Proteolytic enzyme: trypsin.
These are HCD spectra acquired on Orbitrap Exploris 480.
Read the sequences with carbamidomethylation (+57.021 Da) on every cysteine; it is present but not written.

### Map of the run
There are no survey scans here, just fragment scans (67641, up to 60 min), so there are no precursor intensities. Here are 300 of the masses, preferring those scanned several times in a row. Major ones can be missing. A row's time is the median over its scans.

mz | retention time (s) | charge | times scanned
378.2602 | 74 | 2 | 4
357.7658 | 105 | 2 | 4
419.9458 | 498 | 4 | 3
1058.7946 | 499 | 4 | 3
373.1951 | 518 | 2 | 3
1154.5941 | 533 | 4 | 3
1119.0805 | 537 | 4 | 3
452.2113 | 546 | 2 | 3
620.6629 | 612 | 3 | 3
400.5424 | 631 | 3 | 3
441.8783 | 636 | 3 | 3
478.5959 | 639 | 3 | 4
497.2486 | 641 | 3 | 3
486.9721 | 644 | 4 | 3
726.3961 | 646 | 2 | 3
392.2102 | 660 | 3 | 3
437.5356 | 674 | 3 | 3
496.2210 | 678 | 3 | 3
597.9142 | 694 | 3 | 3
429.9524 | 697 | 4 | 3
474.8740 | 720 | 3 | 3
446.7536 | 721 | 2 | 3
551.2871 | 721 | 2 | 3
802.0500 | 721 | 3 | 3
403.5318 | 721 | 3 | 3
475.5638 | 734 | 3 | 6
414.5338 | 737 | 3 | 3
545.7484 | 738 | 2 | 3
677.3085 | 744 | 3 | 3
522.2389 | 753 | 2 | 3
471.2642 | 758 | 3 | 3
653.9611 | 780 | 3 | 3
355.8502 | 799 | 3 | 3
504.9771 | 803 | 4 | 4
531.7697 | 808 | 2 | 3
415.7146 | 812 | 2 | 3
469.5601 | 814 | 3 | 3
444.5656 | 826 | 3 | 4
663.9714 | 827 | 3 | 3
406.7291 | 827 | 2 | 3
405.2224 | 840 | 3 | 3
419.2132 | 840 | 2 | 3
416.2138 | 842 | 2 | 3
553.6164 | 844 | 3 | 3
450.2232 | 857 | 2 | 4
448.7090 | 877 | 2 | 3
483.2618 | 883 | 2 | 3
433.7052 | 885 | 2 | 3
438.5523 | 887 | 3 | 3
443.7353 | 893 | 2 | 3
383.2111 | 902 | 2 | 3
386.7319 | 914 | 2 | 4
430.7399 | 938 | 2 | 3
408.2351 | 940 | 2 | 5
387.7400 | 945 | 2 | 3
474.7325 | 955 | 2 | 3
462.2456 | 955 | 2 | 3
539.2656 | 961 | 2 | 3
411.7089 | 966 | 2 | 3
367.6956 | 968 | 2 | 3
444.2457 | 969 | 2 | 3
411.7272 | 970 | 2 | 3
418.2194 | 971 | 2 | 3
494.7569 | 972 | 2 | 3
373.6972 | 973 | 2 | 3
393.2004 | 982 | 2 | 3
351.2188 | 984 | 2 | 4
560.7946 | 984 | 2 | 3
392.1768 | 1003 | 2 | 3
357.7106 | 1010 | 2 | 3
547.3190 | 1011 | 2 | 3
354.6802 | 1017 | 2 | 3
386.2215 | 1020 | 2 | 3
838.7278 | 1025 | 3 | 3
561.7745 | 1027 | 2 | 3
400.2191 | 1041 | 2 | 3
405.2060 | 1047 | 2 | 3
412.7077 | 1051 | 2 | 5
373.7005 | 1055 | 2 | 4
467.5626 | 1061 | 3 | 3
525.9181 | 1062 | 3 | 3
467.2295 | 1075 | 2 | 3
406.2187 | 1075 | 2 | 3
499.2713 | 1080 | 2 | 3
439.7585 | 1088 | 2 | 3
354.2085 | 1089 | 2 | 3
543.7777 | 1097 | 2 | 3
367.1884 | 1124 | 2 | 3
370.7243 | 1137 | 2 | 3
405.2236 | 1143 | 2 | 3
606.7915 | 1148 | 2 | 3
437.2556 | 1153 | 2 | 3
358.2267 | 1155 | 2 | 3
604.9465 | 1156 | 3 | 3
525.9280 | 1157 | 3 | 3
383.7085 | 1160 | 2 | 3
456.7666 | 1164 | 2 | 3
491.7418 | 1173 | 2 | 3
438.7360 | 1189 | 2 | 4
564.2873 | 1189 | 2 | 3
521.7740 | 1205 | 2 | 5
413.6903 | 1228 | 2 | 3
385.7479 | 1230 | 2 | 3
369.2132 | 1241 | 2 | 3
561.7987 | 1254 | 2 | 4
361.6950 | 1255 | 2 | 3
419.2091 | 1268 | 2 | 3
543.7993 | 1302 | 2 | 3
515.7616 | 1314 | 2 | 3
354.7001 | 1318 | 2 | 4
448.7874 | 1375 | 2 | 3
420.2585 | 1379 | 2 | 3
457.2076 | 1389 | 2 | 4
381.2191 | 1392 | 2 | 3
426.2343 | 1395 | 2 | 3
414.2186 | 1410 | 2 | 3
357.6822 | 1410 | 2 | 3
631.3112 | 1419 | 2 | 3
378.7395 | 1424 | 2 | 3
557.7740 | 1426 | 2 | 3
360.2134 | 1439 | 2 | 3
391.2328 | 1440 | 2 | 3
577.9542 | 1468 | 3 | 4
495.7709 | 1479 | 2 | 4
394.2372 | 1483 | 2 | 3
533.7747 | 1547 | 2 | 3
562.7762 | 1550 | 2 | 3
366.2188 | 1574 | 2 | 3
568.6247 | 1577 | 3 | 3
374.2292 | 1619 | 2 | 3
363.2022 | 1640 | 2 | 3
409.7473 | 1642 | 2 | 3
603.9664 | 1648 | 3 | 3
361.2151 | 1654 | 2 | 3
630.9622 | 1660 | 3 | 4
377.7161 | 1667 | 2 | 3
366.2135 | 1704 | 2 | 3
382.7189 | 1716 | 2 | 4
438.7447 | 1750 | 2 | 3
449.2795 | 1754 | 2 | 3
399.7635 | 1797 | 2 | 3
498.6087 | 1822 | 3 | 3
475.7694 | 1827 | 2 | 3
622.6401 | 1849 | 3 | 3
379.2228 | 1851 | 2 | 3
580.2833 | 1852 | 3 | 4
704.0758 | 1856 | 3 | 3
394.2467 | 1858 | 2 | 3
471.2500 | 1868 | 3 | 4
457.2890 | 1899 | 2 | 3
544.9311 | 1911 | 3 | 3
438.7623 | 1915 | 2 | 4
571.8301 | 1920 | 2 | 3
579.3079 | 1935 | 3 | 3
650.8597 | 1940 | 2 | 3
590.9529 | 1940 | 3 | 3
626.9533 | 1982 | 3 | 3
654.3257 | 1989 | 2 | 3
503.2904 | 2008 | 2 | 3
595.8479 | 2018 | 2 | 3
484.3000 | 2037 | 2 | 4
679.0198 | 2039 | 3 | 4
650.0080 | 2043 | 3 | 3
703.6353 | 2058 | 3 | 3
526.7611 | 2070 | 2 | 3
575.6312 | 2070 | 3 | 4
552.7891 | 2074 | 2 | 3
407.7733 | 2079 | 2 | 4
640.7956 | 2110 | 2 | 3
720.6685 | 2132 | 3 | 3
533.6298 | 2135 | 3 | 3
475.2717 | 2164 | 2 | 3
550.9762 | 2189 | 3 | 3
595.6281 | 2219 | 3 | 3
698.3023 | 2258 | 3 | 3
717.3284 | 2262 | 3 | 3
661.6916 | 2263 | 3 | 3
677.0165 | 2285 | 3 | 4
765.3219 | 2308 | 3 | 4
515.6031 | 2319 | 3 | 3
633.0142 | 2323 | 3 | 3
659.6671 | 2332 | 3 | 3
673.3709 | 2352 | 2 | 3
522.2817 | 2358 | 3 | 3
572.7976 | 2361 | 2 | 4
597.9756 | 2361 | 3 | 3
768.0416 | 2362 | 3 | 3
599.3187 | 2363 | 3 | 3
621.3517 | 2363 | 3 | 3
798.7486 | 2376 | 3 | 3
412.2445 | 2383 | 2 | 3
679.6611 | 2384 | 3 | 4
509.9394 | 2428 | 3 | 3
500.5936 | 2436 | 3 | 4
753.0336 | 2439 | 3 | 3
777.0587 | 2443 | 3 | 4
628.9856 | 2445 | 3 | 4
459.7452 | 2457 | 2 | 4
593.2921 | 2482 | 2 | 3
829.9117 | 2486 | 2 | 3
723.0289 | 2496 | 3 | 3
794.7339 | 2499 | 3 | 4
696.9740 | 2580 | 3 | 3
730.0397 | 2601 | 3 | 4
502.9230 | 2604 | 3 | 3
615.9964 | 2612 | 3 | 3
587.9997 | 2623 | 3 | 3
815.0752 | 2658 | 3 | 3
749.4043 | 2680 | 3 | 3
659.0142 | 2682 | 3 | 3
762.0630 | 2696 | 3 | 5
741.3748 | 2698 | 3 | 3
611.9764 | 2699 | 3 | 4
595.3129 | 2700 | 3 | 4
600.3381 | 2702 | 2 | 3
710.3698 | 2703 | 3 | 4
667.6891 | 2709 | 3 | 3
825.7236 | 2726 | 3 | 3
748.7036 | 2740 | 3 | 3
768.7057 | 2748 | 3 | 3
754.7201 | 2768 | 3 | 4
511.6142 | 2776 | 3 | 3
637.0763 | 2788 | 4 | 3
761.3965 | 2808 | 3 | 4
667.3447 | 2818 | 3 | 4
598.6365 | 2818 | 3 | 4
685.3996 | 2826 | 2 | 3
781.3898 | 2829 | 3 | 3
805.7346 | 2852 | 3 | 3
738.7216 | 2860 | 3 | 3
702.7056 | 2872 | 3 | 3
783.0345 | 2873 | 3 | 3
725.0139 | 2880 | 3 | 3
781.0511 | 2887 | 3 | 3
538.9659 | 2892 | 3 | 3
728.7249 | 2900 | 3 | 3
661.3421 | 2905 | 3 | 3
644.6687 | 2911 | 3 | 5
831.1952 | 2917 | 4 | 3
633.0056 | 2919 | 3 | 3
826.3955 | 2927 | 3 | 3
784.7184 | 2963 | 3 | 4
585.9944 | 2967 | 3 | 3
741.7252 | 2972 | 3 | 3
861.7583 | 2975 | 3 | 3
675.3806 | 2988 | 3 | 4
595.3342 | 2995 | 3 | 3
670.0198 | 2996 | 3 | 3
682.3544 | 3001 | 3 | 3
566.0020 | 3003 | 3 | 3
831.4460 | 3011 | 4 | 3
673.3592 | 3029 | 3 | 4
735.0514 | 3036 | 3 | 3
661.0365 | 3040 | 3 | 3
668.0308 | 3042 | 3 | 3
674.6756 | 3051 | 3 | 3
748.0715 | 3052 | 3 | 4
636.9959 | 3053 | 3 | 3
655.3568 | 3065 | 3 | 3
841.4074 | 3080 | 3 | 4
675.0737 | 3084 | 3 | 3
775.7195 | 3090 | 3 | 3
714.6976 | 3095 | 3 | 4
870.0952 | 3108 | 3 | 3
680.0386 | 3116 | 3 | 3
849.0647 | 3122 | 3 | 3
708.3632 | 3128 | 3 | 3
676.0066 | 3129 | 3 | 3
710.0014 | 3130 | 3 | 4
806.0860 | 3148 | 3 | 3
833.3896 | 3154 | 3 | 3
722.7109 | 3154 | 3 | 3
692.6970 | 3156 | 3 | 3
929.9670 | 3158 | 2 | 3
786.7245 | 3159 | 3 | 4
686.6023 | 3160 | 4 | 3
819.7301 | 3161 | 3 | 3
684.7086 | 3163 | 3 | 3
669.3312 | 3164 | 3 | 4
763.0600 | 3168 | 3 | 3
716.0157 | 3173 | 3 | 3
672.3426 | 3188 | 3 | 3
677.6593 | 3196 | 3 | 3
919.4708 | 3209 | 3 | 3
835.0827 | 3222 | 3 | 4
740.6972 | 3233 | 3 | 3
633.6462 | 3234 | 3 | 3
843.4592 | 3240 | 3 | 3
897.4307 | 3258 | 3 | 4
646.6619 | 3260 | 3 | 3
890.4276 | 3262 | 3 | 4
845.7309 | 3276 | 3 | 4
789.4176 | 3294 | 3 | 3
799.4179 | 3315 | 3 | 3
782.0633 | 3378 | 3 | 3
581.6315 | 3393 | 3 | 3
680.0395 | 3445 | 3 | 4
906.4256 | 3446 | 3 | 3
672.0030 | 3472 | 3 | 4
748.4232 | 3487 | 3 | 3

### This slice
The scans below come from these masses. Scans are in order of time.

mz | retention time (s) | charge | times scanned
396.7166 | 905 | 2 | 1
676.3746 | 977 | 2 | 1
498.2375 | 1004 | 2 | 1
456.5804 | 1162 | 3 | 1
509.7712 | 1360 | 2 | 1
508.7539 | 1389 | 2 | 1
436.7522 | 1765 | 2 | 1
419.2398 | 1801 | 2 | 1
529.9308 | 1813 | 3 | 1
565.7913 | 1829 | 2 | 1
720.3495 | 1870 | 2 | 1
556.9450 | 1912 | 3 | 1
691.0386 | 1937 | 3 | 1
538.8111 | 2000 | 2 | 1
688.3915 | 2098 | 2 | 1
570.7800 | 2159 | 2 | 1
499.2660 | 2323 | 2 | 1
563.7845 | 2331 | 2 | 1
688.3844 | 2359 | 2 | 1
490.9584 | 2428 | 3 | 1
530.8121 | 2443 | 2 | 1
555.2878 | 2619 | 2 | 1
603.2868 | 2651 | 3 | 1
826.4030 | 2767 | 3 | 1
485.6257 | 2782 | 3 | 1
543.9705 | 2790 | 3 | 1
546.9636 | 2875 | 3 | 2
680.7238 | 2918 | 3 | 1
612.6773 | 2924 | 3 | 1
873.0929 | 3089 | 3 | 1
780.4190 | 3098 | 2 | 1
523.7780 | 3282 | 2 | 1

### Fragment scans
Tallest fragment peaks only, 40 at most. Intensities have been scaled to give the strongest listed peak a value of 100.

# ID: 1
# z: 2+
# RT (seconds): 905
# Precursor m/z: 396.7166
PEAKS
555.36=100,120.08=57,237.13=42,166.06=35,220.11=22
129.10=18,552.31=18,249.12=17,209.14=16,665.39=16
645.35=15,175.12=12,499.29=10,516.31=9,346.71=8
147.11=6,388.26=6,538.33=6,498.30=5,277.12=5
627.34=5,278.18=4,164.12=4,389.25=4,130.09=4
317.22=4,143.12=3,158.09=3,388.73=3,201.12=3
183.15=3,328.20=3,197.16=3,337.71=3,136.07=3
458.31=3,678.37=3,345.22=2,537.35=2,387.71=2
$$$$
Annotation: 147.11 [y1 +K], 317.22 [y3 +GL], 516.31 [y5 +QA], 645.35 [y6 +E], 277.12 [b2 +FE], 129.10 [y1-18], 130.09 [y1-17], 499.29 [y5-17], 627.34 [y6-18], 249.12 [a2], 120.08 [immonium F]
Peptide call: FEQAGLK
Confidence: 98%

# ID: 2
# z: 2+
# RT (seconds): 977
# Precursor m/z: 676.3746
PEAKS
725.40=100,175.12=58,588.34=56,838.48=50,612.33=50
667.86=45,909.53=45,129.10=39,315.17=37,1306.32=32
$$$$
Annotation: 175.12 [y1 +R], 588.34 [y6], 725.40 [y7 +H], 838.48 [y8 +L], 909.53 [y9 +A], 612.33 [y12^2+ +ADQ], 315.17 [b3 +KAD], 667.86 [prec-17^2+]
Peptide call: KADQALHAATGLR
Confidence: 99%

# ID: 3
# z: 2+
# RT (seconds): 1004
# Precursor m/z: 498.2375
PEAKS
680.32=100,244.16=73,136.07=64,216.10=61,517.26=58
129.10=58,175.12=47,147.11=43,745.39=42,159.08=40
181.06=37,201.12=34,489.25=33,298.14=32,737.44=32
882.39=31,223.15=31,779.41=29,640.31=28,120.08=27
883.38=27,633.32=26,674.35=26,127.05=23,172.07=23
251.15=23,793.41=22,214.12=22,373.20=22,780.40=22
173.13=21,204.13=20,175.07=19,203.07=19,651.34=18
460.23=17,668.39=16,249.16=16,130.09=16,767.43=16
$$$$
Annotation: 147.11 [y1 +K], 244.16 [y2 +P], 373.20 [y3 +E], 460.23 [y4 +S], 517.26 [y5 +G], 680.32 [y6 +Y], 793.41 [y7 +L], 203.07 [b2 +DS], 129.10 [y1-18], 130.09 [y1-17], 298.14 [b3-18], 175.07 [a2], 136.07 [immonium Y]
Peptide call: DSLYGSEPK
Confidence: 99%

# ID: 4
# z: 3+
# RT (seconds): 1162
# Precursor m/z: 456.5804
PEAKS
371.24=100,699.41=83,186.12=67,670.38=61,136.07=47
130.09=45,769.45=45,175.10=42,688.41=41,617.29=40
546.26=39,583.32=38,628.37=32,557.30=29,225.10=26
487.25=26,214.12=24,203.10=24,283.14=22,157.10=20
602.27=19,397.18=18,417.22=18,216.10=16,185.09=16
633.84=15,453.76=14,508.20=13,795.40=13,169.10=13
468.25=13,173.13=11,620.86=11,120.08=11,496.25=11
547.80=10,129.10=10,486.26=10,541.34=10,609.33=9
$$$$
Annotation: 371.24 [y3 +PVR], 186.12 [y3^2+], 486.26 [y4 +D], 557.30 [y5 +A], 670.38 [y6 +I], 769.45 [y7 +V], 453.76 [y8^2+ +H], 547.80 [y10^2+ +ST], 583.32 [y11^2+ +A], 633.84 [y12^2+ +T], 203.10 [b2 +TT], 468.25 [y4-18], 185.09 [b2-18], 397.18 [int ASTH]
Peptide call: TTASTHVIADPVR
Confidence: 99%

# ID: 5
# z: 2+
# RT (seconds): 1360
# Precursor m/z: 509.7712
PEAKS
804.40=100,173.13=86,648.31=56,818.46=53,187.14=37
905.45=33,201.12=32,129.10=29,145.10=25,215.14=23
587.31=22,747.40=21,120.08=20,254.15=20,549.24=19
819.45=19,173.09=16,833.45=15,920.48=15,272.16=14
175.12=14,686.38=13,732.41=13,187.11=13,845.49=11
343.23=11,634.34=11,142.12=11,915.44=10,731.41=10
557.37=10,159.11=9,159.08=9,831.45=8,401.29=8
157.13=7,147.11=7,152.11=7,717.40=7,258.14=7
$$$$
Annotation: 175.12 [y1 +R], 549.24 [y4 +ENM], 648.31 [y5 +V], 804.40 [y7 +GV], 905.45 [y8 +T], 215.14 [b2 +LT], 272.16 [b3 +G], 254.15 [b3-18], 187.14 [a2], 258.14 [int TGV]
Peptide call: LTGVVENMR
Confidence: 99%

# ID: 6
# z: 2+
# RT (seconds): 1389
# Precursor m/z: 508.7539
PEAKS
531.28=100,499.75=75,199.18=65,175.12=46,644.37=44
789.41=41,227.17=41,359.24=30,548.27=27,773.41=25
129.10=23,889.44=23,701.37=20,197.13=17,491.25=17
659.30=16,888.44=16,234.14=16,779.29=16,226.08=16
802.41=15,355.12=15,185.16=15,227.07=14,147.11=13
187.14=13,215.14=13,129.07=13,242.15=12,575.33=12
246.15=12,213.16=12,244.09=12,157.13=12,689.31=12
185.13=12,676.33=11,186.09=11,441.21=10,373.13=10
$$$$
Annotation: 175.12 [y1 +R], 246.15 [y2 +A], 359.24 [y3 +L], 531.28 [y5 +GD], 644.37 [y6 +I], 773.41 [y7 +E], 888.44 [y8 +D], 244.09 [b2 +QD], 373.13 [b3 +E], 226.08 [b2-18], 227.07 [b2-17], 355.12 [b3-18], 499.75 [prec-18^2+], 157.13 [int LA-28], 185.13 [int LA]
Peptide call: QDEIGDLAR
Confidence: 99%

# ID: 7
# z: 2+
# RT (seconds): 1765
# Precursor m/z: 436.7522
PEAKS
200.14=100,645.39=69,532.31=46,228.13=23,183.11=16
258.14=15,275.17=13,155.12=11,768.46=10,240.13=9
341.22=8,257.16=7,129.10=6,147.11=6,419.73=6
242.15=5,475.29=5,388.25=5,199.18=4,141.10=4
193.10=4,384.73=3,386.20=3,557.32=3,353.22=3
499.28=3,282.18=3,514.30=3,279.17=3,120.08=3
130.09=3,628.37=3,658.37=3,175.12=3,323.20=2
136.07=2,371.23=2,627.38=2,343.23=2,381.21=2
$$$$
Annotation: -
Peptide call: unknown

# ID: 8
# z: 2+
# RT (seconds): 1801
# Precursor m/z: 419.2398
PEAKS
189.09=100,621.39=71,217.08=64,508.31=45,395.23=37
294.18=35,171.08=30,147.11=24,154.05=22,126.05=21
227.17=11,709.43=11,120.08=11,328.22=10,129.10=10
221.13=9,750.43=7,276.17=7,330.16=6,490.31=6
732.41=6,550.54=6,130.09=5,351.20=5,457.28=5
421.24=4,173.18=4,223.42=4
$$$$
Annotation: 147.11 [y1 +K], 294.18 [y2 +F], 395.23 [y3 +T], 508.31 [y4 +L], 621.39 [y5 +I], 217.08 [b2 +SE], 330.16 [b3 +I], 129.10 [y1-18], 130.09 [y1-17], 276.17 [y2-18], 189.09 [a2], 227.17 [int IL], 328.22 [int ILT], 120.08 [immonium F]
Peptide call: SEILTFK
Confidence: 99%

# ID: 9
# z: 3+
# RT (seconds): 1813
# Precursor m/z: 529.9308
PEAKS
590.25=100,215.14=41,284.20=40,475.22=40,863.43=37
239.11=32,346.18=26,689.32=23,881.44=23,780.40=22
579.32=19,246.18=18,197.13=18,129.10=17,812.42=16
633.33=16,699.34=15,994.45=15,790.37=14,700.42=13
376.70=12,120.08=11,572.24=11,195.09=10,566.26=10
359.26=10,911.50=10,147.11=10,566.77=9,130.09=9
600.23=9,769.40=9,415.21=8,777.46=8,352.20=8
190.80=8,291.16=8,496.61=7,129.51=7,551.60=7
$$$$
Annotation: 346.18 [y3 +NGR], 475.22 [y4 +E], 590.25 [y5 +D], 689.32 [y6 +V], 790.37 [y7 +T], 994.45 [y9 +GF], 566.26 [y10^2+ +H], 572.24 [y5-18], 633.33 [b6-18], 780.40 [b7-18], 881.44 [b8-18], 215.14 [a2], 195.09 [int HG], 239.11 [int TH], 120.08 [immonium F]
Peptide call: ELLTHGFTVDENGR
Confidence: 99%

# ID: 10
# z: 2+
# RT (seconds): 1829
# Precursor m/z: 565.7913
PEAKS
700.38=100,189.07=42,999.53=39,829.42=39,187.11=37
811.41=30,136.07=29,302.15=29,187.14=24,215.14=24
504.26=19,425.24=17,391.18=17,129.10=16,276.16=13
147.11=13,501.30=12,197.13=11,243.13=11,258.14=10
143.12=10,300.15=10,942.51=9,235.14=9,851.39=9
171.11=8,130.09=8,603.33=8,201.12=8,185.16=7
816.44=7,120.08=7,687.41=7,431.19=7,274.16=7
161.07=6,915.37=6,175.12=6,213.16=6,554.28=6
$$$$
Annotation: 147.11 [y1 +K], 276.16 [y2 +E], 391.18 [y3 +D], 504.26 [y4 +I], 603.33 [y5 +V], 700.38 [y6 +P], 829.42 [y7 +E], 942.51 [y8 +I], 999.53 [y9 +G], 189.07 [b2 +MG], 302.15 [b3 +I], 431.19 [b4 +E], 129.10 [y1-18], 130.09 [y1-17], 258.14 [y2-18], 811.41 [y7-18], 161.07 [a2], 274.16 [a3], 143.12 [int GI-28], 171.11 [int GI], 185.16 [int VI-28], 197.13 [int PV], 213.16 [int VI], 215.14 [int IE-28], 243.13 [int IE], 300.15 [int GIE], 425.24 [int PVID], 554.28 [int PVIDE]
Peptide call: MGIEPVIDEK
Confidence: 99%

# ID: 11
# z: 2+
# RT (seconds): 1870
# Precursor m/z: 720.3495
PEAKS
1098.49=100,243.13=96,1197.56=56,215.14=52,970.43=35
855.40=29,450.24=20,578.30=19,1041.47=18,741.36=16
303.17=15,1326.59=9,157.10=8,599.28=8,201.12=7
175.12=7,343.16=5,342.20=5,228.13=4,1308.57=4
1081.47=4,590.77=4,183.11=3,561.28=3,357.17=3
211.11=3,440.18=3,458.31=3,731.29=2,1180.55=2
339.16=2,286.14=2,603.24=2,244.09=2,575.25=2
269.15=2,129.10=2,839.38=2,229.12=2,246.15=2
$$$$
Annotation: 175.12 [y1 +R], 246.15 [y2 +A], 303.17 [y3 +G], 450.24 [y4 +F], 578.30 [y5 +Q], 741.36 [y6 +Y], 855.40 [y7 +N], 970.43 [y8 +D], 1041.47 [y9 +A], 1098.49 [y10 +G], 1197.56 [y11 +V], 599.28 [y11^2+], 1326.59 [y12 +E], 243.13 [b2 +IE], 342.20 [b3 +V], 561.28 [y5-17], 1081.47 [y10-17], 590.77 [y11-17^2+], 215.14 [a2], 129.10 [int VG-28], 157.10 [int VG], 201.12 [int EV-28], 211.11 [int EV-18], 228.13 [int VGA], 229.12 [int EV], 244.09 [int GAD], 286.14 [int EVG], 343.16 [int VGAD], 357.17 [int EVGA]
Peptide call: IEVGADNYQFGAR
Confidence: 99%

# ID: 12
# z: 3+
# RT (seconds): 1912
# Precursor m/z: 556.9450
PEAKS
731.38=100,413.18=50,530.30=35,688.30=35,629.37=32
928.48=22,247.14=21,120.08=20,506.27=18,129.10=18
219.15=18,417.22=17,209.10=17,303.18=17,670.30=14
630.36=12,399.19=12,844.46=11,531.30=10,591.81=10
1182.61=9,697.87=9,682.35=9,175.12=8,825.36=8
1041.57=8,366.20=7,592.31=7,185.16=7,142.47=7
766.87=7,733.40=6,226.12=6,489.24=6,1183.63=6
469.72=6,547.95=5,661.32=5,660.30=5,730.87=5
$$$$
Annotation: 175.12 [y1 +R], 506.27 [y4 +PSF], 731.38 [y6 +PQ], 366.20 [y6^2+], 844.46 [y7 +L], 730.87 [y13^2+], 209.10 [b2 +HA], 688.30 [b7], 825.36 [b8 +H], 413.18 [b8^2+], 469.72 [b9^2+ +L], 489.24 [y4-17], 670.30 [b7-18], 660.30 [a7], 226.12 [int PQ], 120.08 [immonium F]
Peptide call: HASGTSFHLPQPSFR
Confidence: 90%

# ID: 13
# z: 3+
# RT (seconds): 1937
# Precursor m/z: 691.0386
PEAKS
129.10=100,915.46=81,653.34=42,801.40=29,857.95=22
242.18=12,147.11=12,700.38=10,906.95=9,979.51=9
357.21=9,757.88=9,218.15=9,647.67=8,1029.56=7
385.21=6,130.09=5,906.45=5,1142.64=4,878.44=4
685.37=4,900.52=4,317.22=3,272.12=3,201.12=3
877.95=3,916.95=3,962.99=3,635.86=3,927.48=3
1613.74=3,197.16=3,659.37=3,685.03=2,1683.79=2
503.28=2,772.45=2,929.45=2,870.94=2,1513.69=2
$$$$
Annotation: 147.11 [y1 +K], 218.15 [y2 +A], 317.22 [y3 +V], 503.28 [y5 +GE], 659.37 [y6 +R], 772.45 [y7 +L], 900.52 [y8 +Q], 1029.56 [y9 +E], 1142.64 [y10 +I], 635.86 [y11^2+ +Q], 700.38 [y12^2+ +E], 757.88 [y13^2+ +D], 857.95 [y15^2+ +LS], 915.46 [y16^2+ +D], 979.51 [y17^2+ +K], 653.34 [y17^3+], 242.18 [b2 +IK], 357.21 [b3 +D], 801.40 [b7], 929.45 [b8 +Q], 877.95 [b15^2+], 927.48 [b16^2+ +V], 962.99 [b17^2+ +A], 129.10 [y1-18], 130.09 [y1-17], 201.12 [y2-17], 906.45 [y16-18^2+], 906.95 [y16-17^2+], 685.03 [prec-18^3+], 685.37 [prec-17^3+]
Peptide call: IKDLSDEQIEQLRGEVAK
Confidence: 99%

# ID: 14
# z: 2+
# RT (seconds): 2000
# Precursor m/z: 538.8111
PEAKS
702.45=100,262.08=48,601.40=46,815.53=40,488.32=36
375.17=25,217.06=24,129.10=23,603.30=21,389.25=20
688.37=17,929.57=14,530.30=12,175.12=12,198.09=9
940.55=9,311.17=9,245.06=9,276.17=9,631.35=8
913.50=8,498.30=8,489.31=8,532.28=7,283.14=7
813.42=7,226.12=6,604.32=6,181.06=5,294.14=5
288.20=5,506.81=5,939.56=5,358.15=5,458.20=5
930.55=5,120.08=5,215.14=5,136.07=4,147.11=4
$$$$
Annotation: 175.12 [y1 +R], 276.17 [y2 +T], 389.25 [y3 +I], 488.32 [y4 +V], 601.40 [y5 +L], 702.45 [y6 +T], 815.53 [y7 +L], 929.57 [y8 +N], 262.08 [b2 +M(+15.99)N], 375.17 [b3 +L], 688.37 [b6 +TLV], 198.09 [b2-64], 245.06 [b2-17], 311.17 [b3-64], 458.20 [b4-18], 506.81 [prec-64^2+], 530.30 [prec-17^2+], 215.14 [int LT]
Peptide call: M(+15.99)NLTLVITR
Confidence: 99%

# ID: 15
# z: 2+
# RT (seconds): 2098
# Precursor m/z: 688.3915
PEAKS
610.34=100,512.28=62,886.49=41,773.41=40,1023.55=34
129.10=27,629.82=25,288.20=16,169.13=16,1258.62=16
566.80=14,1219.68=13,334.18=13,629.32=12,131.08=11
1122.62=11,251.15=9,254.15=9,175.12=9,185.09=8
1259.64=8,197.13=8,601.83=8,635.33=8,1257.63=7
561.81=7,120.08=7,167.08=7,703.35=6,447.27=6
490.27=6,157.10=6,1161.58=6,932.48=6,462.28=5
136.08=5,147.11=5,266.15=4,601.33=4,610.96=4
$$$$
Annotation: 175.12 [y1 +R], 288.20 [y2 +I], 773.41 [y6], 886.49 [y7 +I], 1023.55 [y8 +H], 512.28 [y8^2+], 1122.62 [y9 +V], 561.81 [y9^2+], 1219.68 [y10 +P], 610.34 [y10^2+], 157.10 [b2 +GV], 254.15 [b3 +P], 601.33 [b11^2+], 129.10 [a2], 169.13 [int VP-28], 197.13 [int VP], 251.15 [int HI], 334.18 [int PVH], 447.27 [int PVHI]
Peptide call: GVPVHINIEEIR
Confidence: 99%

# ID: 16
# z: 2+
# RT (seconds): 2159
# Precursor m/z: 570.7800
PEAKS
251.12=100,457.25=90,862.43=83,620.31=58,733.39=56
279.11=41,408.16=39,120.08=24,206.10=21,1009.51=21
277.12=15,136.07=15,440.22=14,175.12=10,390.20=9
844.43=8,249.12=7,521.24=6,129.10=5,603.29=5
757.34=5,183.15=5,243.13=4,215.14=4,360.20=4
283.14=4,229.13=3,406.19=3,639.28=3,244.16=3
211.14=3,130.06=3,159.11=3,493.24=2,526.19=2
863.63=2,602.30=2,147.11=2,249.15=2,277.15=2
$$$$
Annotation: 175.12 [y1 +R], 360.20 [y3 +GQ], 457.25 [y4 +P], 229.13 [y4^2+], 620.31 [y5 +Y], 733.39 [y6 +L], 862.43 [y7 +E], 1009.51 [y8 +F], 279.11 [b2 +MF], 408.16 [b3 +E], 521.24 [b4 +L], 440.22 [y4-17], 603.29 [y5-17], 844.43 [y7-18], 251.12 [a2], 493.24 [a4], 215.14 [int EL-28], 243.13 [int EL], 249.12 [int FE-28], 277.12 [int FE], 277.15 [int LY], 283.14 [int PGQ], 390.20 [int FEL], 406.19 [int ELY], 120.08 [immonium F], 136.07 [immonium Y]
Peptide call: MFELYPGQR
Confidence: 99%

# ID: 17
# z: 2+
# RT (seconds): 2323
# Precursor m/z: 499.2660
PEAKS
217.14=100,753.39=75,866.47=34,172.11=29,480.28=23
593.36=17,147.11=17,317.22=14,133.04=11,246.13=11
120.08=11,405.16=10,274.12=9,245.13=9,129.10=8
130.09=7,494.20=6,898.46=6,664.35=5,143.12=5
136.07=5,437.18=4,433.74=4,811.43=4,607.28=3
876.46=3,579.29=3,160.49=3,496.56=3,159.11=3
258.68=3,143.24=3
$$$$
Annotation: 147.11 [y1 +K], 317.22 [y3 +GL], 480.28 [y4 +Y], 593.36 [y5 +L], 753.39 [y6 +C], 866.47 [y7 +L], 433.74 [y7^2+], 245.13 [b2 +ML], 405.16 [b3 +C], 129.10 [y1-18], 130.09 [y1-17], 217.14 [a2], 246.13 [int LC-28], 274.12 [int LC], 437.18 [int CLY], 494.20 [int CLYG], 133.04 [immonium C(cam)], 136.07 [immonium Y]
Peptide call: MLCLYGLK
Confidence: 99%

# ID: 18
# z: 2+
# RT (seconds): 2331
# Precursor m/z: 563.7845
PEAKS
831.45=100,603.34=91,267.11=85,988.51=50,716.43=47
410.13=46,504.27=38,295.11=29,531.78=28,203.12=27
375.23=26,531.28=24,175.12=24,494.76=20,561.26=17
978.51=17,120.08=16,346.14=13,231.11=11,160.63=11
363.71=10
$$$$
Annotation: 175.12 [y1 +R], 375.23 [y3 +LS], 504.27 [y4 +E], 603.34 [y5 +V], 716.43 [y6 +I], 831.45 [y7 +D], 978.51 [y8 +F], 295.11 [b2 +M(+15.99)F], 410.13 [b3 +D], 231.11 [b2-64], 267.11 [a2], 531.28 [prec-64^2+], 120.08 [immonium F], 531.78 [prec-64^2+ iso1]
Peptide call: M(+15.99)FDIVELSR via the M+1 peak
Confidence: 99%

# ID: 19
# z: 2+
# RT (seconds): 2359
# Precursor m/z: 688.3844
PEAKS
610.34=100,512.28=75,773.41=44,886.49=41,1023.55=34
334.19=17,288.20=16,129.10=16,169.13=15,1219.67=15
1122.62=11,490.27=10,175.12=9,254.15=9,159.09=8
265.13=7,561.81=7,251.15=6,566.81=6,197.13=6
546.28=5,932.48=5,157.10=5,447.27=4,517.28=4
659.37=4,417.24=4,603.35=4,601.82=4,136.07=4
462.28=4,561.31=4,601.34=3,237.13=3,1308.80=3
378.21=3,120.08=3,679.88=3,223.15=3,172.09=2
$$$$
Same precursor as scan 15, but 4 min later. The peaks in common include that scan's y6, y7, y8, y8^2+, y9, y9^2+, y10 and y10^2+.
Annotation: 175.12 [y1 +R], 288.20 [y2 +I], 417.24 [y3 +E], 546.28 [y4 +E], 659.37 [y5 +I], 773.41 [y6 +N], 886.49 [y7 +I], 1023.55 [y8 +H], 512.28 [y8^2+], 1122.62 [y9 +V], 561.81 [y9^2+], 1219.67 [y10 +P], 610.34 [y10^2+], 157.10 [b2 +GV], 254.15 [b3 +P], 490.27 [b5 +VH], 603.35 [b6 +I], 601.34 [b11^2+], 601.82 [y10-17^2+], 129.10 [a2], 462.28 [a5], 679.88 [prec-17^2+], 169.13 [int VP-28], 197.13 [int VP], 223.15 [int HI-28], 237.13 [int VH], 251.15 [int HI], 334.19 [int PVH], 447.27 [int PVHI], 561.31 [int PVHIN]
Peptide call: GVPVHINIEEIR
Confidence: 99%

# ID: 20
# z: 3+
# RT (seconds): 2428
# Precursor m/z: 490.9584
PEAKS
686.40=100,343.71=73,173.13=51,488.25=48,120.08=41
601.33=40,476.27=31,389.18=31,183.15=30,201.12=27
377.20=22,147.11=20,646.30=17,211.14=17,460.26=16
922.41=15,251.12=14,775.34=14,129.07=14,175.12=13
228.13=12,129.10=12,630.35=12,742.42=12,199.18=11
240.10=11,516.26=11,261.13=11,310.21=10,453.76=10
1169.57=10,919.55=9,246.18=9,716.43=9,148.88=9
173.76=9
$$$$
Annotation: 147.11 [y1 +K], 377.20 [y3 +TE], 476.27 [y4 +V], 686.40 [y6 +PI], 343.71 [y6^2+], 261.13 [b2 +LM(+15.99)], 389.18 [b3 +Q], 488.25 [b4 +V], 601.33 [b5 +I], 129.10 [y1-18], 460.26 [a4], 173.13 [int VT-28], 183.15 [int PI-28], 201.12 [int VT], 211.14 [int PI], 228.13 [int QV], 310.21 [int PIV]
Peptide call: LM(+15.99)QVILAPIVTEK
Confidence: 99%

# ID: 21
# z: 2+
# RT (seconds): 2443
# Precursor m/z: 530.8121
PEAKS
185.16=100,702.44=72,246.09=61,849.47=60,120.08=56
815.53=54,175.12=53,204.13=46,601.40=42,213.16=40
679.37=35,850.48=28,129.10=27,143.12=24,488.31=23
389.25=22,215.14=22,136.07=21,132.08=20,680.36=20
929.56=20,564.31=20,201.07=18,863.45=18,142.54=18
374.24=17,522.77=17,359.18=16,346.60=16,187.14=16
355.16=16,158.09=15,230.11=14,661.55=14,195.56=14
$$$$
Compared with scan 14, this peptide measures about 16.00 Da lighter. Recurring here: that scan's y1, y3, y4, y5, y6, y7 and y8. Moved by the same mass: that scan's b2 to 246.09.
Annotation: 175.12 [y1 +R], 389.25 [y3 +IT], 488.31 [y4 +V], 601.40 [y5 +L], 702.44 [y6 +T], 815.53 [y7 +L], 929.56 [y8 +N], 246.09 [b2 +MN], 158.09 [y1-17]
Peptide call: MNLTLVITR
Confidence: 99%

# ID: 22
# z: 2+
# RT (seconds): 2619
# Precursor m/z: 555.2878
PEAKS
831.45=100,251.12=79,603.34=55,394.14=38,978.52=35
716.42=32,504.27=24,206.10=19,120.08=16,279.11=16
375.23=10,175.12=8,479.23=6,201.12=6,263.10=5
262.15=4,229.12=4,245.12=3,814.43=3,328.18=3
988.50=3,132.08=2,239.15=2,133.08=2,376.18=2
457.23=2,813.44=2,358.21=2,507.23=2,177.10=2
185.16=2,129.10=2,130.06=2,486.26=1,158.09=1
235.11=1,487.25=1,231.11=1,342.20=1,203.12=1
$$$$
Annotation: 175.12 [y1 +R], 262.15 [y2 +S], 375.23 [y3 +L], 504.27 [y4 +E], 603.34 [y5 +V], 716.42 [y6 +I], 831.45 [y7 +D], 978.52 [y8 +F], 279.11 [b2 +MF], 394.14 [b3 +D], 507.23 [b4 +I], 158.09 [y1-17], 245.12 [y2-17], 358.21 [y3-17], 486.26 [y4-18], 487.25 [y4-17], 813.44 [y7-18], 814.43 [y7-17], 251.12 [a2], 479.23 [a4], 201.12 [int LS], 229.12 [int DI], 235.11 [int FD-28], 263.10 [int FD], 328.18 [int DIV], 342.20 [int IVE], 376.18 [int FDI], 457.23 [int DIVE], 120.08 [immonium F]
Peptide call: MFDIVELSR
Confidence: 99%

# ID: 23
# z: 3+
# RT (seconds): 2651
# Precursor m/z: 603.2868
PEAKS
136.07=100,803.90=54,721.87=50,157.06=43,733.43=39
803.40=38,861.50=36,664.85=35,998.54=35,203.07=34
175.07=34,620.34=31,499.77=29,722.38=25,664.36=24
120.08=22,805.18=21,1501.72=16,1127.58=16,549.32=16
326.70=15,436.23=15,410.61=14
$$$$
Annotation: 436.23 [y3 +FNR], 549.32 [y4 +L], 620.34 [y5 +A], 733.43 [y6 +L], 861.50 [y7 +Q], 998.54 [y8 +H], 499.77 [y8^2+], 1127.58 [y9 +E], 664.36 [y11^2+ +SL], 721.87 [y12^2+ +D], 803.40 [y13^2+ +Y], 203.07 [b2 +SD], 1501.72 [b13-18], 175.07 [a2], 120.08 [immonium F], 136.07 [immonium Y], 803.90 [y13^2+ iso1]
Peptide call: SDYDSLEHQLALFNR
Confidence: 90%

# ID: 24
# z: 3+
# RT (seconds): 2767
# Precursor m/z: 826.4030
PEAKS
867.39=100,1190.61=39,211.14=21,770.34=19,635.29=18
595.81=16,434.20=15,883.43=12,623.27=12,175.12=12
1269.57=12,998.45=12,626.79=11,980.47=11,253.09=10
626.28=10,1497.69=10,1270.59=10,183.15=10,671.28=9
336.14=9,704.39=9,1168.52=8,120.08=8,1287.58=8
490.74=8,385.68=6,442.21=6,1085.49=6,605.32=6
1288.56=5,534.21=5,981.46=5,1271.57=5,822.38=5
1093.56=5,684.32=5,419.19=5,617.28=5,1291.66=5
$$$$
Annotation: 175.12 [y1 +R], 419.19 [y3 +ED], 534.21 [y4 +D], 671.28 [y5 +H], 336.14 [y5^2+], 867.39 [y7 +PV], 434.20 [y7^2+], 980.47 [y8 +I], 490.74 [y8^2+], 1093.56 [y9 +L], 1190.61 [y10 +P], 595.81 [y10^2+], 1291.66 [y11 +T], 253.09 [b2 +HD], 623.27 [b5 +LQE], 770.34 [b6 +F], 385.68 [b6^2+], 883.43 [b7 +I], 442.21 [b7^2+], 998.45 [b8 +D], 1085.49 [b9 +S], 1287.58 [b11 +TT], 1168.52 [b10-18], 1269.57 [b11-18], 635.29 [b11-18^2+], 183.15 [int PL-28], 211.14 [int PL], 120.08 [immonium F]
Peptide call: HDLQEFIDSTTPLIPVHDEDR
Confidence: 99%

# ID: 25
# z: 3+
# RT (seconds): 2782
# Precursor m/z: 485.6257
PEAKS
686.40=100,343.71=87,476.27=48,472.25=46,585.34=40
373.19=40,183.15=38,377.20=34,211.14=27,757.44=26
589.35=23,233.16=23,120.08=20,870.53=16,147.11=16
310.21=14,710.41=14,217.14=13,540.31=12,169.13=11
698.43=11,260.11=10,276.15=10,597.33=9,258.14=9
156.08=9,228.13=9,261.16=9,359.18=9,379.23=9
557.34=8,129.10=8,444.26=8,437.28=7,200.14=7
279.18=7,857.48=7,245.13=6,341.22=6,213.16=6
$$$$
Against scan 20, the neutral mass is about 16.00 Da lighter. The peaks in common include scan 20's y1, y3, y4, y6 and y6^2+. Moved by the same mass: scan 20's b2 to 245.13, b3 to 373.19, b4 to 472.25, b5 to 585.34.
Annotation: 147.11 [y1 +K], 276.15 [y2 +E], 377.20 [y3 +T], 476.27 [y4 +V], 589.35 [y5 +I], 686.40 [y6 +P], 343.71 [y6^2+], 757.44 [y7 +A], 379.23 [y7^2+], 870.53 [y8 +L], 245.13 [b2 +LM], 373.19 [b3 +Q], 472.25 [b4 +V], 585.34 [b5 +I], 698.43 [b6 +L], 129.10 [y1-18], 258.14 [y2-18], 217.14 [a2], 444.26 [a4], 557.34 [a5], 183.15 [int PI-28], 200.14 [int QV-28], 211.14 [int PI], 213.16 [int VI], 228.13 [int QV], 260.11 [int MQ], 310.21 [int PIV], 341.22 [int QVI]
Peptide call: LMQVILAPIVTEK
Confidence: 99%

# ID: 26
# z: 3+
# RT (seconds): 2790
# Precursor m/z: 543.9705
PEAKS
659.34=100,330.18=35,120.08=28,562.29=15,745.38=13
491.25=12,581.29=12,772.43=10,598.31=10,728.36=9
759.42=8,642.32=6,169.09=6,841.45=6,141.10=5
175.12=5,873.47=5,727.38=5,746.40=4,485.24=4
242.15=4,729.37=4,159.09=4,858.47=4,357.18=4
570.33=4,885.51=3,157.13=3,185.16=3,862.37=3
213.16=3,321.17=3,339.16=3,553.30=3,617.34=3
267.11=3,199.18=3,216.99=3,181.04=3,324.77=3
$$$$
Annotation: 175.12 [y1 +R], 491.25 [y4 +SQT], 562.29 [y5 +A], 659.34 [y6 +P], 330.18 [y6^2+], 772.43 [y7 +L], 885.51 [y8 +I], 242.15 [b2 +QL], 598.31 [b5 +ENL], 745.38 [b6 +F], 858.47 [b7 +I], 642.32 [y6-17], 321.17 [y6-18^2+], 581.29 [b5-17], 727.38 [b6-18], 728.36 [b6-17], 841.45 [b7-17], 141.10 [int PA-28], 169.09 [int PA], 339.16 [int LEN-18], 357.18 [int LEN], 120.08 [immonium F]
Peptide call: QLENLFILPASQTR
Confidence: 99%

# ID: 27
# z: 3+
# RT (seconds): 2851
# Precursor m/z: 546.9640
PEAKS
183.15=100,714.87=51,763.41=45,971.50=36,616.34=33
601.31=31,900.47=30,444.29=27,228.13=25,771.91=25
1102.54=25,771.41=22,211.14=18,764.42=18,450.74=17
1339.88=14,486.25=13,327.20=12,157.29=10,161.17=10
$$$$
Annotation: 444.29 [y4], 616.34 [y6 +GD], 763.41 [y7 +F], 900.47 [y8 +H], 450.74 [y8^2+], 971.50 [y9 +A], 486.25 [y9^2+], 1102.54 [y10 +M], 601.31 [y11^2+ +V], 714.87 [y14^2+ +GGI], 771.41 [y15^2+ +L], 211.14 [b2 +PL], 183.15 [a2], 228.13 [int LGG], 327.20 [int GGIV], 771.91 [y15^2+ iso1]
Peptide call: PLGGIVMAHFGDLVGR
Confidence: 99%

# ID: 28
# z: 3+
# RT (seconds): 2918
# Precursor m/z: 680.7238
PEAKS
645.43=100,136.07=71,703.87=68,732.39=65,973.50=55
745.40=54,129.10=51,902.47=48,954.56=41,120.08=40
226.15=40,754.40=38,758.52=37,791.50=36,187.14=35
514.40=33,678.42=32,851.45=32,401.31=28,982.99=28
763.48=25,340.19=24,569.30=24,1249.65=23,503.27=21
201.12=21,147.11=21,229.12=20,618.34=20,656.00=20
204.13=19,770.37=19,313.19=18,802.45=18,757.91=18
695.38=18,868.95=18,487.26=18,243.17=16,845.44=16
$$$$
Annotation: 147.11 [y1 +K], 204.13 [y2 +G], 569.30 [y5 +HDI], 845.44 [y7 +LY], 902.47 [y8 +G], 973.50 [y9 +A], 487.26 [y9^2+], 1249.65 [y11 +YL], 851.45 [y15^2+], 678.42 [b6], 791.50 [b7 +I], 954.56 [b8 +Y], 129.10 [y1-18], 136.07 [immonium Y]
Peptide call: LPKPELIYLAGLYHDIGK
Confidence: 99%

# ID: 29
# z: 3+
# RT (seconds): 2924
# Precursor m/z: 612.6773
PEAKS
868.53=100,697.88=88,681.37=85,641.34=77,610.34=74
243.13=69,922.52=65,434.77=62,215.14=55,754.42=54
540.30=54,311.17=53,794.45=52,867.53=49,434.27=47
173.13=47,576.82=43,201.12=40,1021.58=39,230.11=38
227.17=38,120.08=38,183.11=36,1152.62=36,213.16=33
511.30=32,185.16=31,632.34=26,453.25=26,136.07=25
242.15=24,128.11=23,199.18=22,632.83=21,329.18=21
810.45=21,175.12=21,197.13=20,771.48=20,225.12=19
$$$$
Annotation: 175.12 [y1 +R], 610.34 [y5], 681.37 [y6 +A], 794.45 [y7 +L], 922.52 [y8 +Q], 1021.58 [y9 +V], 511.30 [y9^2+], 1152.62 [y10 +M], 576.82 [y10^2+], 641.34 [y11^2+ +E], 697.88 [y12^2+ +L], 754.42 [y13^2+ +L], 201.12 [b2 +VT], 329.18 [b3 +Q], 453.25 [y8-17^2+], 632.34 [y11-18^2+], 632.83 [y11-17^2+], 183.11 [b2-18], 311.17 [b3-18], 173.13 [a2], 199.18 [int LL-28], 215.14 [int LE-28], 225.12 [int LE-18], 227.17 [int LL], 230.11 [int TQ], 242.15 [int QL], 243.13 [int LE]
Peptide call: VTQLLEMVQLAHLANR
Confidence: 99%

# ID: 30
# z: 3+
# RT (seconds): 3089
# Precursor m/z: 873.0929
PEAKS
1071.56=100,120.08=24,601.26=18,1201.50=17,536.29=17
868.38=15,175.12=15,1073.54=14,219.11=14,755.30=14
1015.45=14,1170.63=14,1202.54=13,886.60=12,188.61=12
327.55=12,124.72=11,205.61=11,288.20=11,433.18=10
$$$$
Annotation: 175.12 [y1 +R], 288.20 [y2 +I], 1071.56 [y9], 536.29 [y9^2+], 1170.63 [y10 +V], 755.30 [b6], 868.38 [b7 +L], 1015.45 [b8 +F], 1201.50 [b10 +GE], 601.26 [b10^2+], 120.08 [immonium F]
Peptide call: LHDMEELFGEVM(+15.99)VPTEEVVEIR
Confidence: 90%

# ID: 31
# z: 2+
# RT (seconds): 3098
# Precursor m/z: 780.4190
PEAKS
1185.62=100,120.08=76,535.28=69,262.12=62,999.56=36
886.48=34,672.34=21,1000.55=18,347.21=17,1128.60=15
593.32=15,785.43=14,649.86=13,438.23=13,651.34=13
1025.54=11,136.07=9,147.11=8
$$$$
Annotation: 147.11 [y1 +K], 438.23 [y4 +FGS], 535.28 [y5 +P], 672.34 [y6 +H], 785.43 [y7 +L], 886.48 [y8 +T], 999.56 [y9 +L], 1128.60 [y10 +E], 1185.62 [y11 +G], 593.32 [y11^2+], 649.86 [y12^2+ +I], 262.12 [b3 +GGF], 1025.54 [b10], 120.08 [immonium F]
Peptide call: GGFIGELTLHPFGSK
Confidence: 90%

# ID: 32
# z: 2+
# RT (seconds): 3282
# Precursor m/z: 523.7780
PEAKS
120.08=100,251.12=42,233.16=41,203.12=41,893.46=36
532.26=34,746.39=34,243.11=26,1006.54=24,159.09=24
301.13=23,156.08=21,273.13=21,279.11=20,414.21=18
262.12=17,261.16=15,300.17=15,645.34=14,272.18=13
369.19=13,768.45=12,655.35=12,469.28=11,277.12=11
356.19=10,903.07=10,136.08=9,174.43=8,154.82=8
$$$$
Annotation: 156.08 [y1 +H], 243.11 [y2 +S], 356.19 [y3 +L], 469.28 [y4 +L], 655.35 [y5 +W], 768.45 [y6 +I], 279.11 [b2 +FM], 251.12 [a2], 272.18 [int IW-28], 300.17 [int IW], 120.08 [immonium F], 159.09 [immonium W]
Peptide call: FMIWLLSH
Confidence: 99%

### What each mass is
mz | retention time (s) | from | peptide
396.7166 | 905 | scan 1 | FEQAGLK
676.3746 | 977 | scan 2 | KADQALHAATGLR
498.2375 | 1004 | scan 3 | DSLYGSEPK
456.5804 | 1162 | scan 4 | TTASTHVIADPVR
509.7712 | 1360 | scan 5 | LTGVVENMR
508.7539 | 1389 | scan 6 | QDEIGDLAR
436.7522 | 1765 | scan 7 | unknown
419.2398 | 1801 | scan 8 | SEILTFK
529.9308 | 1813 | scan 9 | ELLTHGFTVDENGR
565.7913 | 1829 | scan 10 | MGIEPVIDEK
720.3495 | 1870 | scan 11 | IEVGADNYQFGAR
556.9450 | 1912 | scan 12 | HASGTSFHLPQPSFR
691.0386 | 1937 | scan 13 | IKDLSDEQIEQLRGEVAK
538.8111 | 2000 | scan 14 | M(+15.99)NLTLVITR
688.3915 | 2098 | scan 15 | GVPVHINIEEIR
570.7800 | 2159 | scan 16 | MFELYPGQR
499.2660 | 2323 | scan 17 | MLCLYGLK
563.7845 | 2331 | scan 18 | M(+15.99)FDIVELSR via the M+1 peak
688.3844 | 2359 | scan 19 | GVPVHINIEEIR
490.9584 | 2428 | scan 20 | LM(+15.99)QVILAPIVTEK
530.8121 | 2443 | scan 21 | MNLTLVITR
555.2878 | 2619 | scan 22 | MFDIVELSR
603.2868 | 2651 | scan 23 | SDYDSLEHQLALFNR
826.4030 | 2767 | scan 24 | HDLQEFIDSTTPLIPVHDEDR
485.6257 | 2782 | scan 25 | LMQVILAPIVTEK
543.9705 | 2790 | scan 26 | QLENLFILPASQTR
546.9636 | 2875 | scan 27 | PLGGIVMAHFGDLVGR
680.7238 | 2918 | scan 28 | LPKPELIYLAGLYHDIGK
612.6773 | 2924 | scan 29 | VTQLLEMVQLAHLANR
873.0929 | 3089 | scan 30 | LHDMEELFGEVM(+15.99)VPTEEVVEIR
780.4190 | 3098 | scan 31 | GGFIGELTLHPFGSK
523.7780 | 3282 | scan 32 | FMIWLLSH